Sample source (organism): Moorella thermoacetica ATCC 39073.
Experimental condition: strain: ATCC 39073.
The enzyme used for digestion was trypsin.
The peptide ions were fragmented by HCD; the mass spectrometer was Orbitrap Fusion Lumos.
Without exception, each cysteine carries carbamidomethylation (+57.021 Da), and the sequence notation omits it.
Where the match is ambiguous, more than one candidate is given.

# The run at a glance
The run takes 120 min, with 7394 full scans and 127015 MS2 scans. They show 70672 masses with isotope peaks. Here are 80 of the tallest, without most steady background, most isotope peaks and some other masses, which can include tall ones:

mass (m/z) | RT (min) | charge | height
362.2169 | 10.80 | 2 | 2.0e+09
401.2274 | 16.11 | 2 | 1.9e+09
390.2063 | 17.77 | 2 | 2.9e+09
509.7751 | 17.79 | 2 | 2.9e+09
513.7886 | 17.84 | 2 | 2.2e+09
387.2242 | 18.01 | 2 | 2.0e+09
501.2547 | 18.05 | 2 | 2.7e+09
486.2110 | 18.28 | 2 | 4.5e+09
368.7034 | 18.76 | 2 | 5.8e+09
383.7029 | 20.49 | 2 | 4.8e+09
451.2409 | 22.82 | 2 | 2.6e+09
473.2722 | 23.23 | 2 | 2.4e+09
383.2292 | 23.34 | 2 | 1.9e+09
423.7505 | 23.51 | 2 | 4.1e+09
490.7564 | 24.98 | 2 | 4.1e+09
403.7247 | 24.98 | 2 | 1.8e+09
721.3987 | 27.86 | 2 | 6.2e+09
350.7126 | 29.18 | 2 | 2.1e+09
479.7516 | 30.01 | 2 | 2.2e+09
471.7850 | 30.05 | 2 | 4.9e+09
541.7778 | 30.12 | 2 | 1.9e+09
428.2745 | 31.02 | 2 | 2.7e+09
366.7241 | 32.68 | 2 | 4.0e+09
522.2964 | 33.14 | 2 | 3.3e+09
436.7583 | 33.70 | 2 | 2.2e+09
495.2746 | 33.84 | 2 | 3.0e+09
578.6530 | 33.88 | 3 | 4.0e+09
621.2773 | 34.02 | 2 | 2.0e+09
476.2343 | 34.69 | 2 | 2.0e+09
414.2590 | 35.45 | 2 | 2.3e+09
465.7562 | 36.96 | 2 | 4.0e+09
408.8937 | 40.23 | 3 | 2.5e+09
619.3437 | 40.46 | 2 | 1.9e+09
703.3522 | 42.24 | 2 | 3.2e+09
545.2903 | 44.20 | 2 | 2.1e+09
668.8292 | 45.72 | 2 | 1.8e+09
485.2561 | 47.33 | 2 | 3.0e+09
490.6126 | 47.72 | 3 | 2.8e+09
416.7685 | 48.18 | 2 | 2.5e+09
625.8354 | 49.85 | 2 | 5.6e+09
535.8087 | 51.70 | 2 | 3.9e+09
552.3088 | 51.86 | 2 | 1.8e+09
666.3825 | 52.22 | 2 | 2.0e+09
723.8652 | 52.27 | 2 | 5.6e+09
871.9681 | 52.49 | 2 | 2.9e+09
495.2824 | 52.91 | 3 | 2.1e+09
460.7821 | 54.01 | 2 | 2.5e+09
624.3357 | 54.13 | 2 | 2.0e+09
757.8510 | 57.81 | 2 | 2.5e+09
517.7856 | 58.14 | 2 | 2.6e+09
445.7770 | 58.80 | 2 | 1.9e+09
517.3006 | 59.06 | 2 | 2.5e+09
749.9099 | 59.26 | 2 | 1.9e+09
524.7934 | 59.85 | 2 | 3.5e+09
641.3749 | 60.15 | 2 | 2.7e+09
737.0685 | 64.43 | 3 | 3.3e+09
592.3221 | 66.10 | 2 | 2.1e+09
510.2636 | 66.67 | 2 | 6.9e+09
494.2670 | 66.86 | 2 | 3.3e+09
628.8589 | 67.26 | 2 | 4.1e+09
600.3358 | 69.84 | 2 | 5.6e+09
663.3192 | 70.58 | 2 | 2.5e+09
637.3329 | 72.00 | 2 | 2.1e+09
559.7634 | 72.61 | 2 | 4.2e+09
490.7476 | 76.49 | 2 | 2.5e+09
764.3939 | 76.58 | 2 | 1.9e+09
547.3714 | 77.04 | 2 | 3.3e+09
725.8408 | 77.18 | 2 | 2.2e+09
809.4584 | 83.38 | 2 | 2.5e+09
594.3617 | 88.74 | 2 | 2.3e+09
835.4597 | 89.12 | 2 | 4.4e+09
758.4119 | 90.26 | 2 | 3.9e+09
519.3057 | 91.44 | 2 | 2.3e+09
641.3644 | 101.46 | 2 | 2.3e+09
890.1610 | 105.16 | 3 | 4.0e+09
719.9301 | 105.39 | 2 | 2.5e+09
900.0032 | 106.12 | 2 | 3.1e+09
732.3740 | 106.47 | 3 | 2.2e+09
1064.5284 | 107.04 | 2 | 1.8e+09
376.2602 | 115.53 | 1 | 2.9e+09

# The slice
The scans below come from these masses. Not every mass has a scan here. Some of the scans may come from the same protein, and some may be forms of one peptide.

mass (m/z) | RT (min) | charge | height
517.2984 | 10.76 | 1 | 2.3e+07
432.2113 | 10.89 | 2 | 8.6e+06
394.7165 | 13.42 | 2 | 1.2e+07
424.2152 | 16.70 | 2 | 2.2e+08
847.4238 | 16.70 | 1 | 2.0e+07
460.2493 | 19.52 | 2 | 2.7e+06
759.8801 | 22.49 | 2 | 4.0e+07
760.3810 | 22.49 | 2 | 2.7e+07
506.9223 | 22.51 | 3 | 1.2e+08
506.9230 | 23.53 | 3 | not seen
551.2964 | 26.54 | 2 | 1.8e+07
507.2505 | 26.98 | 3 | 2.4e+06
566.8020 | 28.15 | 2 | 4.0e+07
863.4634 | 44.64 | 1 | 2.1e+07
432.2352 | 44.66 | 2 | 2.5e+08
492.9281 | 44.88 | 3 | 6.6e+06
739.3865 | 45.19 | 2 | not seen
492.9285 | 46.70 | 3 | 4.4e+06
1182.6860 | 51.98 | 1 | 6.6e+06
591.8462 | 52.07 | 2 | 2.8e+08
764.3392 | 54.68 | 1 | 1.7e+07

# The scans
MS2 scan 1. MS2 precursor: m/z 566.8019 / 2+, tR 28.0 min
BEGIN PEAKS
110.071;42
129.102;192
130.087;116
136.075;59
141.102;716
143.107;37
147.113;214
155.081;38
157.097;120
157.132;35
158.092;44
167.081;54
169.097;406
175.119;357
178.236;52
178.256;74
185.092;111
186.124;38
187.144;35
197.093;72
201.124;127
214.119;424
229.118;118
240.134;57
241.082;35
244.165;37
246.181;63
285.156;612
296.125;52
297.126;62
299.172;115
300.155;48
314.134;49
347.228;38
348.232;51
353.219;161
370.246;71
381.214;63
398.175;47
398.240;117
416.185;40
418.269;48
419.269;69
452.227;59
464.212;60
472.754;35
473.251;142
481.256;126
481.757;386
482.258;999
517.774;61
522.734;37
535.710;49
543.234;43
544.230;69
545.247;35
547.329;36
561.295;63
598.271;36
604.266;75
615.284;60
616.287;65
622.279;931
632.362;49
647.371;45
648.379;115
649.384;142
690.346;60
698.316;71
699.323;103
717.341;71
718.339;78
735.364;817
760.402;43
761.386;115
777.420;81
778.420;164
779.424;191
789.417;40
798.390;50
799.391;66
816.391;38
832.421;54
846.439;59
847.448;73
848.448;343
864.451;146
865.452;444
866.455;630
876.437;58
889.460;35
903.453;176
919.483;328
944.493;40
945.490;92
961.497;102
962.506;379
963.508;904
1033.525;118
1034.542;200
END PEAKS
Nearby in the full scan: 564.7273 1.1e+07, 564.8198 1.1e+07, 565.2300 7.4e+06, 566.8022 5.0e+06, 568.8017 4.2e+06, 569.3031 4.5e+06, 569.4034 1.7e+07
What each peak is: y1 +R 175.119, y4 +SSD 464.212, y6 +GT 622.279, y7 +I 735.364, y8 +L 848.448, y9 +A 919.483, y10 +N 1033.525, b2 +VN 214.119, b3 +A 285.156, b4 +L 398.240, y1-NH3 158.092, y6-H2O 604.266, y7-NH3 718.339, b2-NH3 197.093, b4-NH3 381.214, a2 186.124, a4 370.246, internal-NAL 299.172
Best match: VNALIGTSSDR
Conf.: very strong
From: 5-hydroxybenzimidazole synthase BzaB (bzaB, Q2RHR5)

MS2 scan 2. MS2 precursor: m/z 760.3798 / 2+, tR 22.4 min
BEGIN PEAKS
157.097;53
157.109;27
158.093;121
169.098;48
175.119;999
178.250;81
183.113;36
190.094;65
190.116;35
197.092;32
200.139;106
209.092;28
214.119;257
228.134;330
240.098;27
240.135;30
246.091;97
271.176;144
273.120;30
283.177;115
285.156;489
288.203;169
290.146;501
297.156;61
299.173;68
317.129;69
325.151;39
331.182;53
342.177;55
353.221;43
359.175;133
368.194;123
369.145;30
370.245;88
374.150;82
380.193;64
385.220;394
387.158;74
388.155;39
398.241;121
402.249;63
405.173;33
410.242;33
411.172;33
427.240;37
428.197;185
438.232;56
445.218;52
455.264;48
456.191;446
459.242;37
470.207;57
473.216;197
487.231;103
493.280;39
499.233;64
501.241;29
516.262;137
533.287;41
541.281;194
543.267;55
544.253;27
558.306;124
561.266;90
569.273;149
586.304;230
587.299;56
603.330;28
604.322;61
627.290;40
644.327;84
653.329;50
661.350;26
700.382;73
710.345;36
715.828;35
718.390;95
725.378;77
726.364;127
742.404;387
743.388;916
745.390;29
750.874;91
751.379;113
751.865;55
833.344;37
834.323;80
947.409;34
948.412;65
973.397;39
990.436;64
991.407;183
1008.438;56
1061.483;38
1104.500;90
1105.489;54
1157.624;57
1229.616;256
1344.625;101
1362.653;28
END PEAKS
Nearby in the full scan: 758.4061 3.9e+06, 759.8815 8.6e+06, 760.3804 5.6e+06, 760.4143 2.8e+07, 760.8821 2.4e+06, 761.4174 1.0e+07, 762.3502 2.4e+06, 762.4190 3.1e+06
What each peak is: y1 +R 175.119, y2 +D 290.146, y3 +D 405.173, y9 1008.438, y12^2 +ALI 653.329, y13^2 +N 710.345, b2 +VN 214.119, b3 +A 285.156, b4 +L 398.241, b12 1229.616, y1-H2O 157.109, y1-NH3 158.093, y2-NH3 273.120, y3-H2O 387.158, y4-H2O 543.267, y4-NH3 544.253, y7-NH3 833.344, y9-NH3 991.407, y10-NH3 1104.500, b2-NH3 197.092, a4 370.245, p-H2O^2 750.874, internal-NAL 299.173, p-H2O^2+i 751.379
Best match: VNALIGTSSDRDDR picked at isotope +1
Conf.: very strong
From: 5-hydroxybenzimidazole synthase BzaB (bzaB, Q2RHR5)

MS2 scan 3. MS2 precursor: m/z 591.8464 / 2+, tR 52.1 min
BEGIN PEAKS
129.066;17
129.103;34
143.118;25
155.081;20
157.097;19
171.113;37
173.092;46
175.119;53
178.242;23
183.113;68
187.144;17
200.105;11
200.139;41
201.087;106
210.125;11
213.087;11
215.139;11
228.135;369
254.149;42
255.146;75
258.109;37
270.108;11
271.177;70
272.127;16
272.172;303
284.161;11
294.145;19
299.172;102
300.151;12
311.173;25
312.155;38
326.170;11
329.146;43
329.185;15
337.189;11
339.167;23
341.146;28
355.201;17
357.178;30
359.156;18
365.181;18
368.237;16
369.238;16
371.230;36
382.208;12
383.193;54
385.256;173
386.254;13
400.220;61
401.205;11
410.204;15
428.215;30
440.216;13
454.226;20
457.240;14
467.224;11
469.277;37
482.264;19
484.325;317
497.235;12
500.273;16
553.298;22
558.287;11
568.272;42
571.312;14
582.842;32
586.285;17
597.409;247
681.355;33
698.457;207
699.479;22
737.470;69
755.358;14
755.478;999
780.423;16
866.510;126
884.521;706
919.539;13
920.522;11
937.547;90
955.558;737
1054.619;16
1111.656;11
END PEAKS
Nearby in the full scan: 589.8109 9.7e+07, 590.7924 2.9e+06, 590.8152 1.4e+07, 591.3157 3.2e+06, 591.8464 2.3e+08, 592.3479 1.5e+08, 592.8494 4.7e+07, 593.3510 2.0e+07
What each peak is: y1 +R 175.119, y2 +P 272.172, y3 +I 385.256, y4 +V 484.325, y5 +I 597.409, y6 +T 698.457, y7 +G 755.478, y8 +E 884.521, y9 +A 955.558, y10 +V 1054.619, y11 +G 1111.656, b2 +AG 129.066, b3 +V 228.135, b4 +A 299.172, b5 +E 428.215, b7 +GT 586.285, y2-NH3 255.146, y7-H2O 737.470, y7-H2O^2 369.238, y8-H2O 866.510, y9-H2O 937.547, y9-H2O^2 469.277, b3-H2O 210.125, b5-H2O 410.204, b6-H2O 467.224, b7-H2O 568.272, b8-H2O 681.355, b9-H2O 780.423, a3 200.139, a4 271.177, a5 400.220, a7 558.287, p-H2O^2 582.842, internal-GV-CO 129.103, internal-VA-CO 143.118, internal-GV 157.097, internal-VA 171.113, internal-AE-CO 173.092, internal-TI-CO 187.144, internal-AE 201.087, internal-TI 215.139, internal-AEG 258.109, internal-GVAE 357.178, internal-AEGT 359.156, internal-GTIV 371.230, internal-EGTI 401.205
Best match: AGVAEGTIVIPR
Conf.: very strong
From: 5-hydroxybenzimidazole synthase BzaB (bzaB, Q2RHR5)

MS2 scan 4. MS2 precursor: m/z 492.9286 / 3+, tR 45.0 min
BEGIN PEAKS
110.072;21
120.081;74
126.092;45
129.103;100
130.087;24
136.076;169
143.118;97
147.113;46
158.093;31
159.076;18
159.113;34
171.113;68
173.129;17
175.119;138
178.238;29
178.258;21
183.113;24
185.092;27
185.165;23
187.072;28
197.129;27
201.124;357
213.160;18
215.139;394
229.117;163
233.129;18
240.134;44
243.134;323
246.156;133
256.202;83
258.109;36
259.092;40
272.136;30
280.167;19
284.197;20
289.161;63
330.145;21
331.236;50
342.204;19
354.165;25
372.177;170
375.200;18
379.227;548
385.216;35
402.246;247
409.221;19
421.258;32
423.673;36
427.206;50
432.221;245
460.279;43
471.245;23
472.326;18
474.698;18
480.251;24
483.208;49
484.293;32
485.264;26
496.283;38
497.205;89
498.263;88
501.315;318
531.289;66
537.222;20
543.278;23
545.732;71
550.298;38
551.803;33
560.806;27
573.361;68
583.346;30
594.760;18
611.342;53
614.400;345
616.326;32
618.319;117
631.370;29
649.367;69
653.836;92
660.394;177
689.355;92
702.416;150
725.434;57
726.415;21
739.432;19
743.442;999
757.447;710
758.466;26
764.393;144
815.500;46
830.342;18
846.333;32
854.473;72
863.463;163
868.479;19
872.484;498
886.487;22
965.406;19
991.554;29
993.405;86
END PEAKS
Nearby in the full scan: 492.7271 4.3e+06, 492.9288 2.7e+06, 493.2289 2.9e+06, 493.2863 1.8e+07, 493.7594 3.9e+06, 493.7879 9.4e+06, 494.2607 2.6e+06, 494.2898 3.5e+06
What each peak is: y1 +R 175.119, y3 +FV 421.258, y4 +E 550.298, y5 +V 649.367, y6 +D 764.393, y7 +V 863.463, y8 +K 991.554, y8^2 496.283, y9^2 +E 560.806, y10^2 +D 618.319, y11^2 +A 653.836, y12^2 +A 689.355, b2 +VA 171.113, y1-NH3 158.093, y9-H2O^2 551.803, a2 143.118, Imm-F 120.081
Best match: VAADEKVDVEFVR
Conf.: strong
From: 5-hydroxybenzimidazole synthase BzaB (bzaB, Q2RHR5)
Probably mixed in: IEELVLNR (2+, m/z 493.29): b2 243.134, y2 289.161, b3 372.177, y3 402.246, b4 485.264, y4 501.315, y5 614.400, y6 743.442, y7 872.484

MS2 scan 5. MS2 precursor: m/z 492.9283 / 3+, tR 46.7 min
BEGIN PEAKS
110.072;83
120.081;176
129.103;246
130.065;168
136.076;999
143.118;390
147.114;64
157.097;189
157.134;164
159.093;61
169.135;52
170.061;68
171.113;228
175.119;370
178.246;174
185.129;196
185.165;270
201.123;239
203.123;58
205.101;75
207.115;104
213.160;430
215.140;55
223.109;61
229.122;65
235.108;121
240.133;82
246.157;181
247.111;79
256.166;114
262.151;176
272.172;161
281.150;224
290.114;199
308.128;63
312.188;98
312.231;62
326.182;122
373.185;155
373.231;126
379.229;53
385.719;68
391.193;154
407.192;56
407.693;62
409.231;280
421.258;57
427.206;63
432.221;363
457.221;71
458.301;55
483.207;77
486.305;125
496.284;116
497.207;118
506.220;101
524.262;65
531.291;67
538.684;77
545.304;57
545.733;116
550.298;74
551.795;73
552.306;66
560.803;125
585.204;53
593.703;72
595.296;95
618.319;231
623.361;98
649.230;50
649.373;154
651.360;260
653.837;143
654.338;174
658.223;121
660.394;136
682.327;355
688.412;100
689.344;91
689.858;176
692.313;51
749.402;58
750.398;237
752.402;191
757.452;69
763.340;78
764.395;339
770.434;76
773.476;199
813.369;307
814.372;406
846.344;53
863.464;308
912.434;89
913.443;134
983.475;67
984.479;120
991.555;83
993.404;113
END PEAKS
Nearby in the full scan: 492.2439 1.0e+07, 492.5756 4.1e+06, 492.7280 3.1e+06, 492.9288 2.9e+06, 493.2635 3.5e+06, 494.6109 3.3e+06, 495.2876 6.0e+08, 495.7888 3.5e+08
Same precursor as scan 4, but 2 min later. Recurring here: scan 4's y5, y6, y7, y8, y8^2, y9^2, y10^2 and y11^2.
What each peak is: y1 +R 175.119, y3 +FV 421.258, y4 +E 550.298, y5 +V 649.373, y6 +D 764.395, y7 +V 863.464, y8 +K 991.555, y8^2 496.284, y9^2 +E 560.803, y10^2 +D 618.319, y11^2 +A 653.837, b2 +VA 171.113, y9-H2O^2 551.795, a2 143.118, Imm-F 120.081, y11^2+i 654.338
Best match: VAADEKVDVEFVR
Conf.: very strong
From: 5-hydroxybenzimidazole synthase BzaB (bzaB, Q2RHR5)
Probably mixed in: GSYALAVMSADHPR (3+, m/z 492.24): y2 272.172, y3 409.231, y4 524.262, y5 595.296, y6 682.327, y7 813.369, y8 912.434, y9 983.475

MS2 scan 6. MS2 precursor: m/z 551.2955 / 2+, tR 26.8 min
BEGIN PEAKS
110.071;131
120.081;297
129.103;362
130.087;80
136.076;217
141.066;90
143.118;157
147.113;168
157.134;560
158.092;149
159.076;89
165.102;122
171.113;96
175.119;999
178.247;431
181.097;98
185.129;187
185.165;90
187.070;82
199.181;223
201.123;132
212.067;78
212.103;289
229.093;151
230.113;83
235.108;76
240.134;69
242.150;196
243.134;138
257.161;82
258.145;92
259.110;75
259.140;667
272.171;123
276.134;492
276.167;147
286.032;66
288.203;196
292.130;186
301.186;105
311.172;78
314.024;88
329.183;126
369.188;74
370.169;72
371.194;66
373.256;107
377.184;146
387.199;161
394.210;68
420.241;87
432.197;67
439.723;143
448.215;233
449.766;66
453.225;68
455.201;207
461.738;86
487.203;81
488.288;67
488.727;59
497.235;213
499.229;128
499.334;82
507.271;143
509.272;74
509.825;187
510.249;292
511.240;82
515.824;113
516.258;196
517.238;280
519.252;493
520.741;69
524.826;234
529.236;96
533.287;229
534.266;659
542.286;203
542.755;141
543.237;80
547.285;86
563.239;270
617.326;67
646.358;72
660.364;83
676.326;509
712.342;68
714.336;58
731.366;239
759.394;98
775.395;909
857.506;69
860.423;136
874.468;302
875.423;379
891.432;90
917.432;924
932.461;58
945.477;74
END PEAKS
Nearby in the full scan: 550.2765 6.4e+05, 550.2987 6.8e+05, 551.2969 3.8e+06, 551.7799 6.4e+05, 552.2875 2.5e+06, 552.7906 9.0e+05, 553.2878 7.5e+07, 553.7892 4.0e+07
What each peak is: nothing assigned
Best match: none found
Seems to contain ions of: GTAVVLDGESR (2+, m/z 552.29): b2 159.076, y1 175.119, b3 230.113, b4 329.183, y4 448.215, y5 563.239, y6 676.326, y7 775.395, y8 874.468

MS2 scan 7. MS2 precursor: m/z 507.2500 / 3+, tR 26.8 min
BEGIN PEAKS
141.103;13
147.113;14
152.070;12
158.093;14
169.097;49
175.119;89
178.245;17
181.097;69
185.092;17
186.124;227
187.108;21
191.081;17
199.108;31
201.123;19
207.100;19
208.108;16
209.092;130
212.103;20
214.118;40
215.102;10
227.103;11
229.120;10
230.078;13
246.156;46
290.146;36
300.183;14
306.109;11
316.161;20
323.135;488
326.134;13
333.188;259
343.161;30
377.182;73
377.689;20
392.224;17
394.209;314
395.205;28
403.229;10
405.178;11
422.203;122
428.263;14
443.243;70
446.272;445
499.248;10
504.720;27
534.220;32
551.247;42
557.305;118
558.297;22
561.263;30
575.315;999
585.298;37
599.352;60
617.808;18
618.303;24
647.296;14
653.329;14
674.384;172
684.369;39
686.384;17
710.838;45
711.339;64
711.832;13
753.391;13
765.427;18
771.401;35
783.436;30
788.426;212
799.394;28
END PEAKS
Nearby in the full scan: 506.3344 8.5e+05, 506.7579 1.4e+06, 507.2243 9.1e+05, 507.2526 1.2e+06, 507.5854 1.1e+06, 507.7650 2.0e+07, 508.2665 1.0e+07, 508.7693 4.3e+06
What each peak is: y1 +R 175.119, y2 +D 290.146, y3 +D 405.178, y9^2 504.720, y10^2 +I 561.263, y11^2 +L 617.808, y12^2 +A 653.329, y13^2 +N[+0.9840] 710.838, b2 +VN[+0.9840] 215.102, b11^2 558.297, y1-NH3 158.093, a2 187.108, y13^2+i 711.339
Best match: VN[+0.9840]ALIGTSSDRDDR
Conf.: strong
From: 5-hydroxybenzimidazole synthase BzaB (bzaB, Q2RHR5)

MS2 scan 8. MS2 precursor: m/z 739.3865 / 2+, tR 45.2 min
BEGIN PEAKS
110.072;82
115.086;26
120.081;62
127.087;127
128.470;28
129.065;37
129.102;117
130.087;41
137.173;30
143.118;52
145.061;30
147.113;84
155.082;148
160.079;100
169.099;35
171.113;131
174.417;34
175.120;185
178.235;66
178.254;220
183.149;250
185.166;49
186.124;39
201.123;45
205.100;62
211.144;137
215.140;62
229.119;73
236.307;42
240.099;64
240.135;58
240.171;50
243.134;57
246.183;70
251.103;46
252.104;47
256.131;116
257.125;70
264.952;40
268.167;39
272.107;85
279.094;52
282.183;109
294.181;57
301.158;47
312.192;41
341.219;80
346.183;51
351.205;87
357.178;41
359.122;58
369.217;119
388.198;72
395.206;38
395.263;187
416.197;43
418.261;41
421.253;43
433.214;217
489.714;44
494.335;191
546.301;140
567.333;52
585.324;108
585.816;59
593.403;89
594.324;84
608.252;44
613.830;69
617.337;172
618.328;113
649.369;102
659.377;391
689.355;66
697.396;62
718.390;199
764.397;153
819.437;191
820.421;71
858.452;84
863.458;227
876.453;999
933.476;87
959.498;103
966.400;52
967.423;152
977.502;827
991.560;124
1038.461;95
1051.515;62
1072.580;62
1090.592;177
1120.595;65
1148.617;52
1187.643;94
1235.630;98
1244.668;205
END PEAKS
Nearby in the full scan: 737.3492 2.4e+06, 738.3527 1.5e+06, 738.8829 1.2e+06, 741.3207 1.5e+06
What each peak is: y1 +R 175.120, y3 +FV 421.253, y5 +VE 649.369, y6 +D 764.397, y7 +V 863.458, y8 +K 991.560, y9 +E 1120.595, y10 +D 1235.630, y12^2 +AA 689.355, b2 +VA 171.113, b4 +AD 357.178, a2 143.118, Imm-F 120.081
Best match: VAADEKVDVEFVR picked at isotope +1
Conf.: strong
From: 5-hydroxybenzimidazole synthase BzaB (bzaB, Q2RHR5)

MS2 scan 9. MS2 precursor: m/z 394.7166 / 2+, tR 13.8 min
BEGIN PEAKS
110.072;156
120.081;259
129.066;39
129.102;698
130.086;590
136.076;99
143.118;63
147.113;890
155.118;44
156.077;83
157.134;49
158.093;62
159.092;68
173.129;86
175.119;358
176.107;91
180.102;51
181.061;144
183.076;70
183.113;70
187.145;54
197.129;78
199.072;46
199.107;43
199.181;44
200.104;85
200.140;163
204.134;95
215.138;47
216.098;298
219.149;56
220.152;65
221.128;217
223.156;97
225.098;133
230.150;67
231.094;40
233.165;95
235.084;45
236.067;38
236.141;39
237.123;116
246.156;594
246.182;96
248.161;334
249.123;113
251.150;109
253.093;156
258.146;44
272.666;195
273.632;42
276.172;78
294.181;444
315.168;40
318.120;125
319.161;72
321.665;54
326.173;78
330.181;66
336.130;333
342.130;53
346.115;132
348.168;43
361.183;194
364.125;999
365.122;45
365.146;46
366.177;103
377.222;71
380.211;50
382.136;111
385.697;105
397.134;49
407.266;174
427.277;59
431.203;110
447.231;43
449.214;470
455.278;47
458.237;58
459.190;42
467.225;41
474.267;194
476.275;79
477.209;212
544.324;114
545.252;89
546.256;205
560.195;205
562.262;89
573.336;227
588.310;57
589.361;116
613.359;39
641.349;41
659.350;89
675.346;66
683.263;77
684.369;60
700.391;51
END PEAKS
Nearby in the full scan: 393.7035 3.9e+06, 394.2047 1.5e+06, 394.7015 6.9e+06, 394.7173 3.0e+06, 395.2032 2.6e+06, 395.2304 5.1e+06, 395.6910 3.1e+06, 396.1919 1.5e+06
What each peak is: y1 +R 175.119, y2 +A 246.156, y3 +D 361.183, y4 +L 474.267, y5 +V 573.336, b2 +SQ 216.098, b3 +V 315.168, y1-NH3 158.093, y6-NH3 684.369, b2-NH3 199.072
Best match: SQVLDAR
Conf.: moderate
From: 5-hydroxybenzimidazole synthase BzaB (bzaB, Q2RHR5), if the peptide is right

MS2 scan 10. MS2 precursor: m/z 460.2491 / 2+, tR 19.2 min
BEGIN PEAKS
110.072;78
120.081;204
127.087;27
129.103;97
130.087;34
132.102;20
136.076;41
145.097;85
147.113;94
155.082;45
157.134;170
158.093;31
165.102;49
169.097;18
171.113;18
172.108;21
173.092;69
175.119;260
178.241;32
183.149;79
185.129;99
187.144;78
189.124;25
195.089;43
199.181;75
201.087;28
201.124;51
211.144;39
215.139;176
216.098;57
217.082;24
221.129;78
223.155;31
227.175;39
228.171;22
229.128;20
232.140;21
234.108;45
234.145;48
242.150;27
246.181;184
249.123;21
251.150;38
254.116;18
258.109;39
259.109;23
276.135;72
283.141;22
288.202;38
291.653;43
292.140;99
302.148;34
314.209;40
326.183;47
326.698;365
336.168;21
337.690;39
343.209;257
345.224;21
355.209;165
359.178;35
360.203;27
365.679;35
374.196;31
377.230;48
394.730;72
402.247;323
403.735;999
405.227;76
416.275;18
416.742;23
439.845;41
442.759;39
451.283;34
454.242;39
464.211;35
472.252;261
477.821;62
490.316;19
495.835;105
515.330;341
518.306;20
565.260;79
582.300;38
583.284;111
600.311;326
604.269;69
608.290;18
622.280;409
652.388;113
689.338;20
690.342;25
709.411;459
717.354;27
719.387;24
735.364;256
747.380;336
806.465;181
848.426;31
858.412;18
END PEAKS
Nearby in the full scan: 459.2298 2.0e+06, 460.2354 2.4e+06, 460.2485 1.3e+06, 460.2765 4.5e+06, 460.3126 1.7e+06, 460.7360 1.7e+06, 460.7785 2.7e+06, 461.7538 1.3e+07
Compared with scan 1, the neutral mass is about 213.11 Da lighter. The peaks in common include that scan's y1, y4, y6 and y7. Shifted by that mass: scan 1's b4 to 185.129 (b2 here).
What each peak is: y1 +R 175.119, y4 +SSD 464.211, y5 +T 565.260, y6 +G 622.280, y7 +I 735.364, b2 +AL 185.129, y1-NH3 158.093, y6-H2O 604.269, y7-H2O 717.354, y7-H2O^2 359.178, a2 157.134
Best match: ALIGTSSDR
Conf.: strong
From: 5-hydroxybenzimidazole synthase BzaB (bzaB, Q2RHR5)

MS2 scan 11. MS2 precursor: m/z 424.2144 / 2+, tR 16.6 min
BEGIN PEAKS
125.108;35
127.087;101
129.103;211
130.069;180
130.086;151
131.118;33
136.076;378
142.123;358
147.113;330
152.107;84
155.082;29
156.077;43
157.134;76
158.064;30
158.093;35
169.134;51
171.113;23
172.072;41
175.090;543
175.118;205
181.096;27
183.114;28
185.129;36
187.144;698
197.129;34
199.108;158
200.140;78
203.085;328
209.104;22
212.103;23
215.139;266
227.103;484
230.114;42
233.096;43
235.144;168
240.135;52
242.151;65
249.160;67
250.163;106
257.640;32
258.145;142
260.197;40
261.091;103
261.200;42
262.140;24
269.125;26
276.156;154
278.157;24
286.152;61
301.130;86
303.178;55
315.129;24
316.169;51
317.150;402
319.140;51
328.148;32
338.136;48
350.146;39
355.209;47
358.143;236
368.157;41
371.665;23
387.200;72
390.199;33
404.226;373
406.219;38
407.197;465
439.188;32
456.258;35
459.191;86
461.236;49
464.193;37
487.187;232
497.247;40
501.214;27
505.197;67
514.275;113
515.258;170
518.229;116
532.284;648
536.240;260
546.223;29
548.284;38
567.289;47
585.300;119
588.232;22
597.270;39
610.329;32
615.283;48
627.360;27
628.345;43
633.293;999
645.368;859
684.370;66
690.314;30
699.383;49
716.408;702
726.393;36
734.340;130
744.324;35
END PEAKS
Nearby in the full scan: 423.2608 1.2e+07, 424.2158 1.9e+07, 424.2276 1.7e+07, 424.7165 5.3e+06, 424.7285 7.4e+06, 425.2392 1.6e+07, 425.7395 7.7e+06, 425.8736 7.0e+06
What each peak is: y1 +K 147.113, y2 +E 276.156, y3 +M 407.197, y4 +E 536.240, y5 +P 633.293, y5^2 317.150, y6 +T 734.340, b2 +IT 215.139, y1-H2O 129.103, y1-NH3 130.086, y2-H2O 258.145, y4-H2O 518.229, y5-H2O 615.283, b2-H2O 197.129, a2 187.144, internal-TPE 328.148, internal-PEM 358.143, internal-TPEM 459.191, internal-PEME 487.187
Best match: ITPEMEK
Conf.: very strong
From: 5-hydroxybenzimidazole synthase BzaB (bzaB, Q2RHR5)

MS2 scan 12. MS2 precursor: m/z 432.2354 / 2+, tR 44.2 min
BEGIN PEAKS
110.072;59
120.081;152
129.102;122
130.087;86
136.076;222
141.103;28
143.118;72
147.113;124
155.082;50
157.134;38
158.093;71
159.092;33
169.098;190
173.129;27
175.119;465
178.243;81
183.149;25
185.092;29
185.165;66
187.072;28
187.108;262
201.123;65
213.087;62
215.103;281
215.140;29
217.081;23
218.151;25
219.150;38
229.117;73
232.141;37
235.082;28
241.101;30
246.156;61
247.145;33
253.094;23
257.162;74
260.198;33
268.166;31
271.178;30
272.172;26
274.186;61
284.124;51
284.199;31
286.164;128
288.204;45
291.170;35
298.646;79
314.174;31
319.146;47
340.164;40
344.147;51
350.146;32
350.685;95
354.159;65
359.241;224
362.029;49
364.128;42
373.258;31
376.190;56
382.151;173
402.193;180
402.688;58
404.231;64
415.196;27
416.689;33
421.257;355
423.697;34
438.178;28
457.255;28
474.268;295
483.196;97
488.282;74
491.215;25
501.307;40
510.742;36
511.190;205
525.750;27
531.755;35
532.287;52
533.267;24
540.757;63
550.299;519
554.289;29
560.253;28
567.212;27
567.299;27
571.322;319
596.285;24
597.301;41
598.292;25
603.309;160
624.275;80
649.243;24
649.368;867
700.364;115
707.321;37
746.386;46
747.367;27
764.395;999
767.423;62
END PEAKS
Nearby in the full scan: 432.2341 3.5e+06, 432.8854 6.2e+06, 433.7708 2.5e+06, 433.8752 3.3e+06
Relative to scan 5, this peptide measures about 613.31 Da lighter. Shared peaks include scan 5's y1, y3, y4, y5 and y6.
What each peak is: y1 +R 175.119, y2 +V 274.186, y3 +F 421.257, y4 +E 550.299, y5 +V 649.368, y6 +D 764.395, b2 +VD 215.103, b3 +V 314.174, y1-NH3 158.093, y2-NH3 257.162, y3-NH3 404.231, y4-H2O 532.287, y6-H2O 746.386, y6-NH3 747.367, a2 187.108, internal-VE-CO 201.123, internal-FV-CO 219.150, internal-VE 229.117, internal-FV 247.145, internal-DVE 344.147, internal-VEF 376.190, internal-DVEF 491.215, Imm-F 120.081
Best match: VDVEFVR
Conf.: very strong
From: 5-hydroxybenzimidazole synthase BzaB (bzaB, Q2RHR5)

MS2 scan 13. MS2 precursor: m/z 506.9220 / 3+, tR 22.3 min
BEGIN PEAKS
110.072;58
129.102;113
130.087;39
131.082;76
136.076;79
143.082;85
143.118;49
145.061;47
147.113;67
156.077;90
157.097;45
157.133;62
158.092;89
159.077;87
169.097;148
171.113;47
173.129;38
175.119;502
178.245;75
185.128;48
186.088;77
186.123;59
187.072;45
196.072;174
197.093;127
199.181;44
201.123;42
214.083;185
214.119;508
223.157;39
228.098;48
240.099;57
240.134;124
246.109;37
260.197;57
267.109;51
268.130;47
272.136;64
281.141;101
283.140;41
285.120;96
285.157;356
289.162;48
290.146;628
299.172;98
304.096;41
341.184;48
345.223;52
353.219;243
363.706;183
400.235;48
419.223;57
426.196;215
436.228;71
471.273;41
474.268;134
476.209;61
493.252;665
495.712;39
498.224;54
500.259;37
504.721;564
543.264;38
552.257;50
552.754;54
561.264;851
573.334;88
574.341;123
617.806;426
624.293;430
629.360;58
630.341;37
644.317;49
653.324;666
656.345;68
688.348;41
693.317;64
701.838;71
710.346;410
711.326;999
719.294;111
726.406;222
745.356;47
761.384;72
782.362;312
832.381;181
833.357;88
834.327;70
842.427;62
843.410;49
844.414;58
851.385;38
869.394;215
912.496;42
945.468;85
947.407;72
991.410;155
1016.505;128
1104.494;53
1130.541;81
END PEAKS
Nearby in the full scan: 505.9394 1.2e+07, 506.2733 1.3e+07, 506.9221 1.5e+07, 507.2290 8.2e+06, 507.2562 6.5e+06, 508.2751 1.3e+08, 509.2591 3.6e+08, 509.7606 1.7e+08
Compared with scan 7, the neutral mass is about 0.98 Da lighter. Recurring here: that scan's y1, y2, y9^2, y11^2 and y12^2. Moved by the same mass, divided by the ion's charge: that scan's b2 to 214.119, y13^2 to 710.346.
What each peak is: y1 +R 175.119, y2 +D 290.146, y4^2 +RD 281.141, y8^2 476.209, y9^2 +G 504.721, y11^2 +LI 617.806, y12^2 +A 653.324, y13^2 +N 710.346, b2 +VN 214.119, b3 +A 285.157, y1-NH3 158.092, y2-H2O 272.136, y4-H2O 543.264, y9-NH3 991.410, y9-H2O^2 495.712, y10-NH3 1104.494, y10-H2O^2 552.257, y10-NH3^2 552.754, y12-H2O^2 644.317, y13-NH3^2 701.838, b2-NH3 197.093, b3-NH3 268.130, a2 186.123, internal-GT-CO 131.082, internal-IG-CO 143.118, internal-AL-CO 157.133, internal-GT 159.077, internal-IG 171.113, internal-AL 185.128, internal-NA 186.088, internal-GTS-H2O 228.098, internal-GTS 246.109, internal-NAL 299.172
Best match: VNALIGTSSDRDDR
Conf.: very strong
From: 5-hydroxybenzimidazole synthase BzaB (bzaB, Q2RHR5)
Probably mixed in: GSSASMGFNR (2+, m/z 507.23): b2 145.061, y2 289.162, y3 436.228, y4 493.252, y5 624.293, y6 711.326, y7 782.362, y8 869.394

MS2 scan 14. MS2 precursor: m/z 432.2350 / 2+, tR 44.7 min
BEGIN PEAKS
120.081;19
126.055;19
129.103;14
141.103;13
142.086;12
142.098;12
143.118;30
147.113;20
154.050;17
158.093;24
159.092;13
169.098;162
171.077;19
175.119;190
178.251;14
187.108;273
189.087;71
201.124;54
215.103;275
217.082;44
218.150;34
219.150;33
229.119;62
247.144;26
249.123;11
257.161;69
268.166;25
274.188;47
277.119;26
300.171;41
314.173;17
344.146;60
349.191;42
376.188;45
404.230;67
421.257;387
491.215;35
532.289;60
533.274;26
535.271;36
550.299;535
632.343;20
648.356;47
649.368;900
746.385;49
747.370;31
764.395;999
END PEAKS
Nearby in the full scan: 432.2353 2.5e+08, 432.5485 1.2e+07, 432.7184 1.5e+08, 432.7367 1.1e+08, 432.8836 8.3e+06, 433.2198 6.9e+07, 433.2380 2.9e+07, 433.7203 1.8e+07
The same precursor as scan 12 and at about the same time. Shared peaks include that scan's b2, b3, y1, y2, y3, y4, y5 and y6.
What each peak is: y1 +R 175.119, y2 +V 274.188, y3 +F 421.257, y4 +E 550.299, y5 +V 649.368, y6 +D 764.395, b2 +VD 215.103, b3 +V 314.173, y1-NH3 158.093, y2-NH3 257.161, y3-NH3 404.230, y4-H2O 532.289, y4-NH3 533.274, y5-NH3 632.343, y6-H2O 746.385, y6-NH3 747.370, a2 187.108, internal-VE-CO 201.124, internal-FV-CO 219.150, internal-VE 229.119, internal-FV 247.144, internal-EF-CO 249.123, internal-EF 277.119, internal-DVE 344.146, internal-VEF 376.188, internal-DVEF 491.215, Imm-F 120.081
Best match: VDVEFVR
Conf.: very strong
From: 5-hydroxybenzimidazole synthase BzaB (bzaB, Q2RHR5)

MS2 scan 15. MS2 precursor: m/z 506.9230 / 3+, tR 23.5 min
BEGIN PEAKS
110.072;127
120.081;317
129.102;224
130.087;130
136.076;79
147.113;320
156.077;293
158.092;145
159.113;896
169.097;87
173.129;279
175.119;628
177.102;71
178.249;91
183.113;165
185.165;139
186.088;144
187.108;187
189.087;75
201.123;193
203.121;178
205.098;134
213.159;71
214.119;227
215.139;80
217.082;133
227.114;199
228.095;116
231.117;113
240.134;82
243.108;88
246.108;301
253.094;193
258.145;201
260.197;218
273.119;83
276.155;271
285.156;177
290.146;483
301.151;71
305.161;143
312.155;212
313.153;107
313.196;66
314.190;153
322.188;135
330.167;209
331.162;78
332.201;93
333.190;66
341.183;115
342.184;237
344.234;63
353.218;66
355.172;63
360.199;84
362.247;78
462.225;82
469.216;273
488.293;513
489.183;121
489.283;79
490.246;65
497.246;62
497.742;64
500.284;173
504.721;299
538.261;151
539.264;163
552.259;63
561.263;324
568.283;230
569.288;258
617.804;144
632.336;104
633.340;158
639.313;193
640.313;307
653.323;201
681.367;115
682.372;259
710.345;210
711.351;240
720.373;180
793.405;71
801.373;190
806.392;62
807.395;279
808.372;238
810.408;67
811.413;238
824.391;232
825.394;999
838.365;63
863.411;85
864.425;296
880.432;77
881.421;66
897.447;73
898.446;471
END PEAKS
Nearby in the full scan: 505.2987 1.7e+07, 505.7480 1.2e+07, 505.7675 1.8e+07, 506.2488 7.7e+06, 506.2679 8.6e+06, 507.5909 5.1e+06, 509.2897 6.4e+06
Same precursor as scan 13. Shared peaks include that scan's b2, b3, y1, y2, y9^2, y11^2, y12^2 and y13^2.
What each peak is: y1 +R 175.119, y2 +D 290.146, y9^2 504.721, y11^2 +LI 617.804, y12^2 +A 653.323, y13^2 +N 710.345, b2 +VN 214.119, b3 +A 285.156, y1-NH3 158.092, y2-NH3 273.119, y10-H2O^2 552.259
Best match: VNALIGTSSDRDDR
Conf.: very strong
From: 5-hydroxybenzimidazole synthase BzaB (bzaB, Q2RHR5)
Probably mixed in: SVNATSEFR (2+, m/z 505.75): b2 187.108, b3 301.151, y2 322.188, y4 538.261, y5 639.313, y7 824.391

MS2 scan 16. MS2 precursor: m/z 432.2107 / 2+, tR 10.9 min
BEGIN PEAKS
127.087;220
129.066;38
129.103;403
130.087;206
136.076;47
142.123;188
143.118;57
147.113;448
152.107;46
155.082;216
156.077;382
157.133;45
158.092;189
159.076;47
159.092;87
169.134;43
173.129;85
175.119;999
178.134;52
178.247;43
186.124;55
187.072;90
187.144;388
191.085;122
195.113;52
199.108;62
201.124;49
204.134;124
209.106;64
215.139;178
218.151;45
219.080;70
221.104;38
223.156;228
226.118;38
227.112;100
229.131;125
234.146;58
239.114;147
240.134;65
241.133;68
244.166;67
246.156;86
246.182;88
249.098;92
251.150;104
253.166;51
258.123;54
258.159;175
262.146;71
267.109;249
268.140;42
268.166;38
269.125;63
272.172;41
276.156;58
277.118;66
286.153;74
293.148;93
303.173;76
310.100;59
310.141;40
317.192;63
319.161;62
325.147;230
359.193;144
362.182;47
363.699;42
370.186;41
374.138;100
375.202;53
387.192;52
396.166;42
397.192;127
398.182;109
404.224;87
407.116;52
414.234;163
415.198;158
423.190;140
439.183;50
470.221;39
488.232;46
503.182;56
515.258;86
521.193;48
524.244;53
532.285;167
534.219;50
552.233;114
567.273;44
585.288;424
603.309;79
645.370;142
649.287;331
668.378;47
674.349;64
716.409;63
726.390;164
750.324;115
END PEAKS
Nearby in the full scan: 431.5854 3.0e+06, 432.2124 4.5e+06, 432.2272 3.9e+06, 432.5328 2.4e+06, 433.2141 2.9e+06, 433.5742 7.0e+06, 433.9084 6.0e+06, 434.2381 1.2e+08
Against scan 11, the neutral mass is about 15.99 Da heavier. Shared peaks include that scan's b2, y1 and y2. Shifted by that mass, divided by the ion's charge: that scan's y3 to 423.190, y4 to 552.233, y5 to 649.287, y5^2 to 325.147.
What each peak is: y1 +K 147.113, y2 +E 276.156, y3 +M[+15.9949] 423.190, y4 +E 552.233, y5 +P 649.287, y5^2 325.147, b2 +IT 215.139, y1-H2O 129.103, y1-NH3 130.087, y3-CH4SO 359.193, y4-CH4SO 488.232, y4-H2O 534.219, y5-CH4SO 585.288, y5-CH4SO^2 293.148, a2 187.144
Best match: ITPEM[+15.9949]EK
Conf.: strong
From: 5-hydroxybenzimidazole synthase BzaB (bzaB, Q2RHR5)
Probably mixed in: M[+15.9949]ALQTQR (2+, m/z 432.22): y1 175.119, b2 219.080, y3 404.224, y4 532.285, y5 645.370, y6 716.409

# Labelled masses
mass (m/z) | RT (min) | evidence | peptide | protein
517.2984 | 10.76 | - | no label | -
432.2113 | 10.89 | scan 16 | ITPEM[+15.9949]EK | bzaB
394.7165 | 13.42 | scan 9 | SQVLDAR (uncertain) | bzaB, if the peptide is right
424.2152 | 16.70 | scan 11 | ITPEMEK | bzaB
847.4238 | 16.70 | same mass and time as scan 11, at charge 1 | ITPEMEK | bzaB
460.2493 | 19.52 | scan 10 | ALIGTSSDR | bzaB
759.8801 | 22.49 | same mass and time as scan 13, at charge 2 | VNALIGTSSDRDDR | bzaB
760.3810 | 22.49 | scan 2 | VNALIGTSSDRDDR picked at isotope +1 | bzaB
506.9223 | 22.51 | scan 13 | VNALIGTSSDRDDR | bzaB
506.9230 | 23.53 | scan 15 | VNALIGTSSDRDDR | bzaB
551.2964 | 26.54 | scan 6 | no label | -
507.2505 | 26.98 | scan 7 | VN[+0.9840]ALIGTSSDRDDR | bzaB
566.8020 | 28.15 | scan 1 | VNALIGTSSDR | bzaB
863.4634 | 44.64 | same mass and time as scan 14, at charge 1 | VDVEFVR | bzaB
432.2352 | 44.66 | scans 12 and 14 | VDVEFVR | bzaB
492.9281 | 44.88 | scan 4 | VAADEKVDVEFVR | bzaB
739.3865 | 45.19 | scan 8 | VAADEKVDVEFVR picked at isotope +1 | bzaB
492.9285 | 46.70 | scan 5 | VAADEKVDVEFVR | bzaB
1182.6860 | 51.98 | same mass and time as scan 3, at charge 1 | AGVAEGTIVIPR | bzaB
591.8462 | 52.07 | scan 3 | AGVAEGTIVIPR | bzaB
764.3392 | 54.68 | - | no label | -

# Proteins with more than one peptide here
- Scans 1, 2, 3, 4, 5, 7, 8, 10, 11, 12, 13, 14, 15 and 16: 7 peptides of 5-hydroxybenzimidazole synthase BzaB (bzaB, Q2RHR5). These scans cover residues 12-43 and 63-76 of its 426 residues. Scan 9 may belong here too.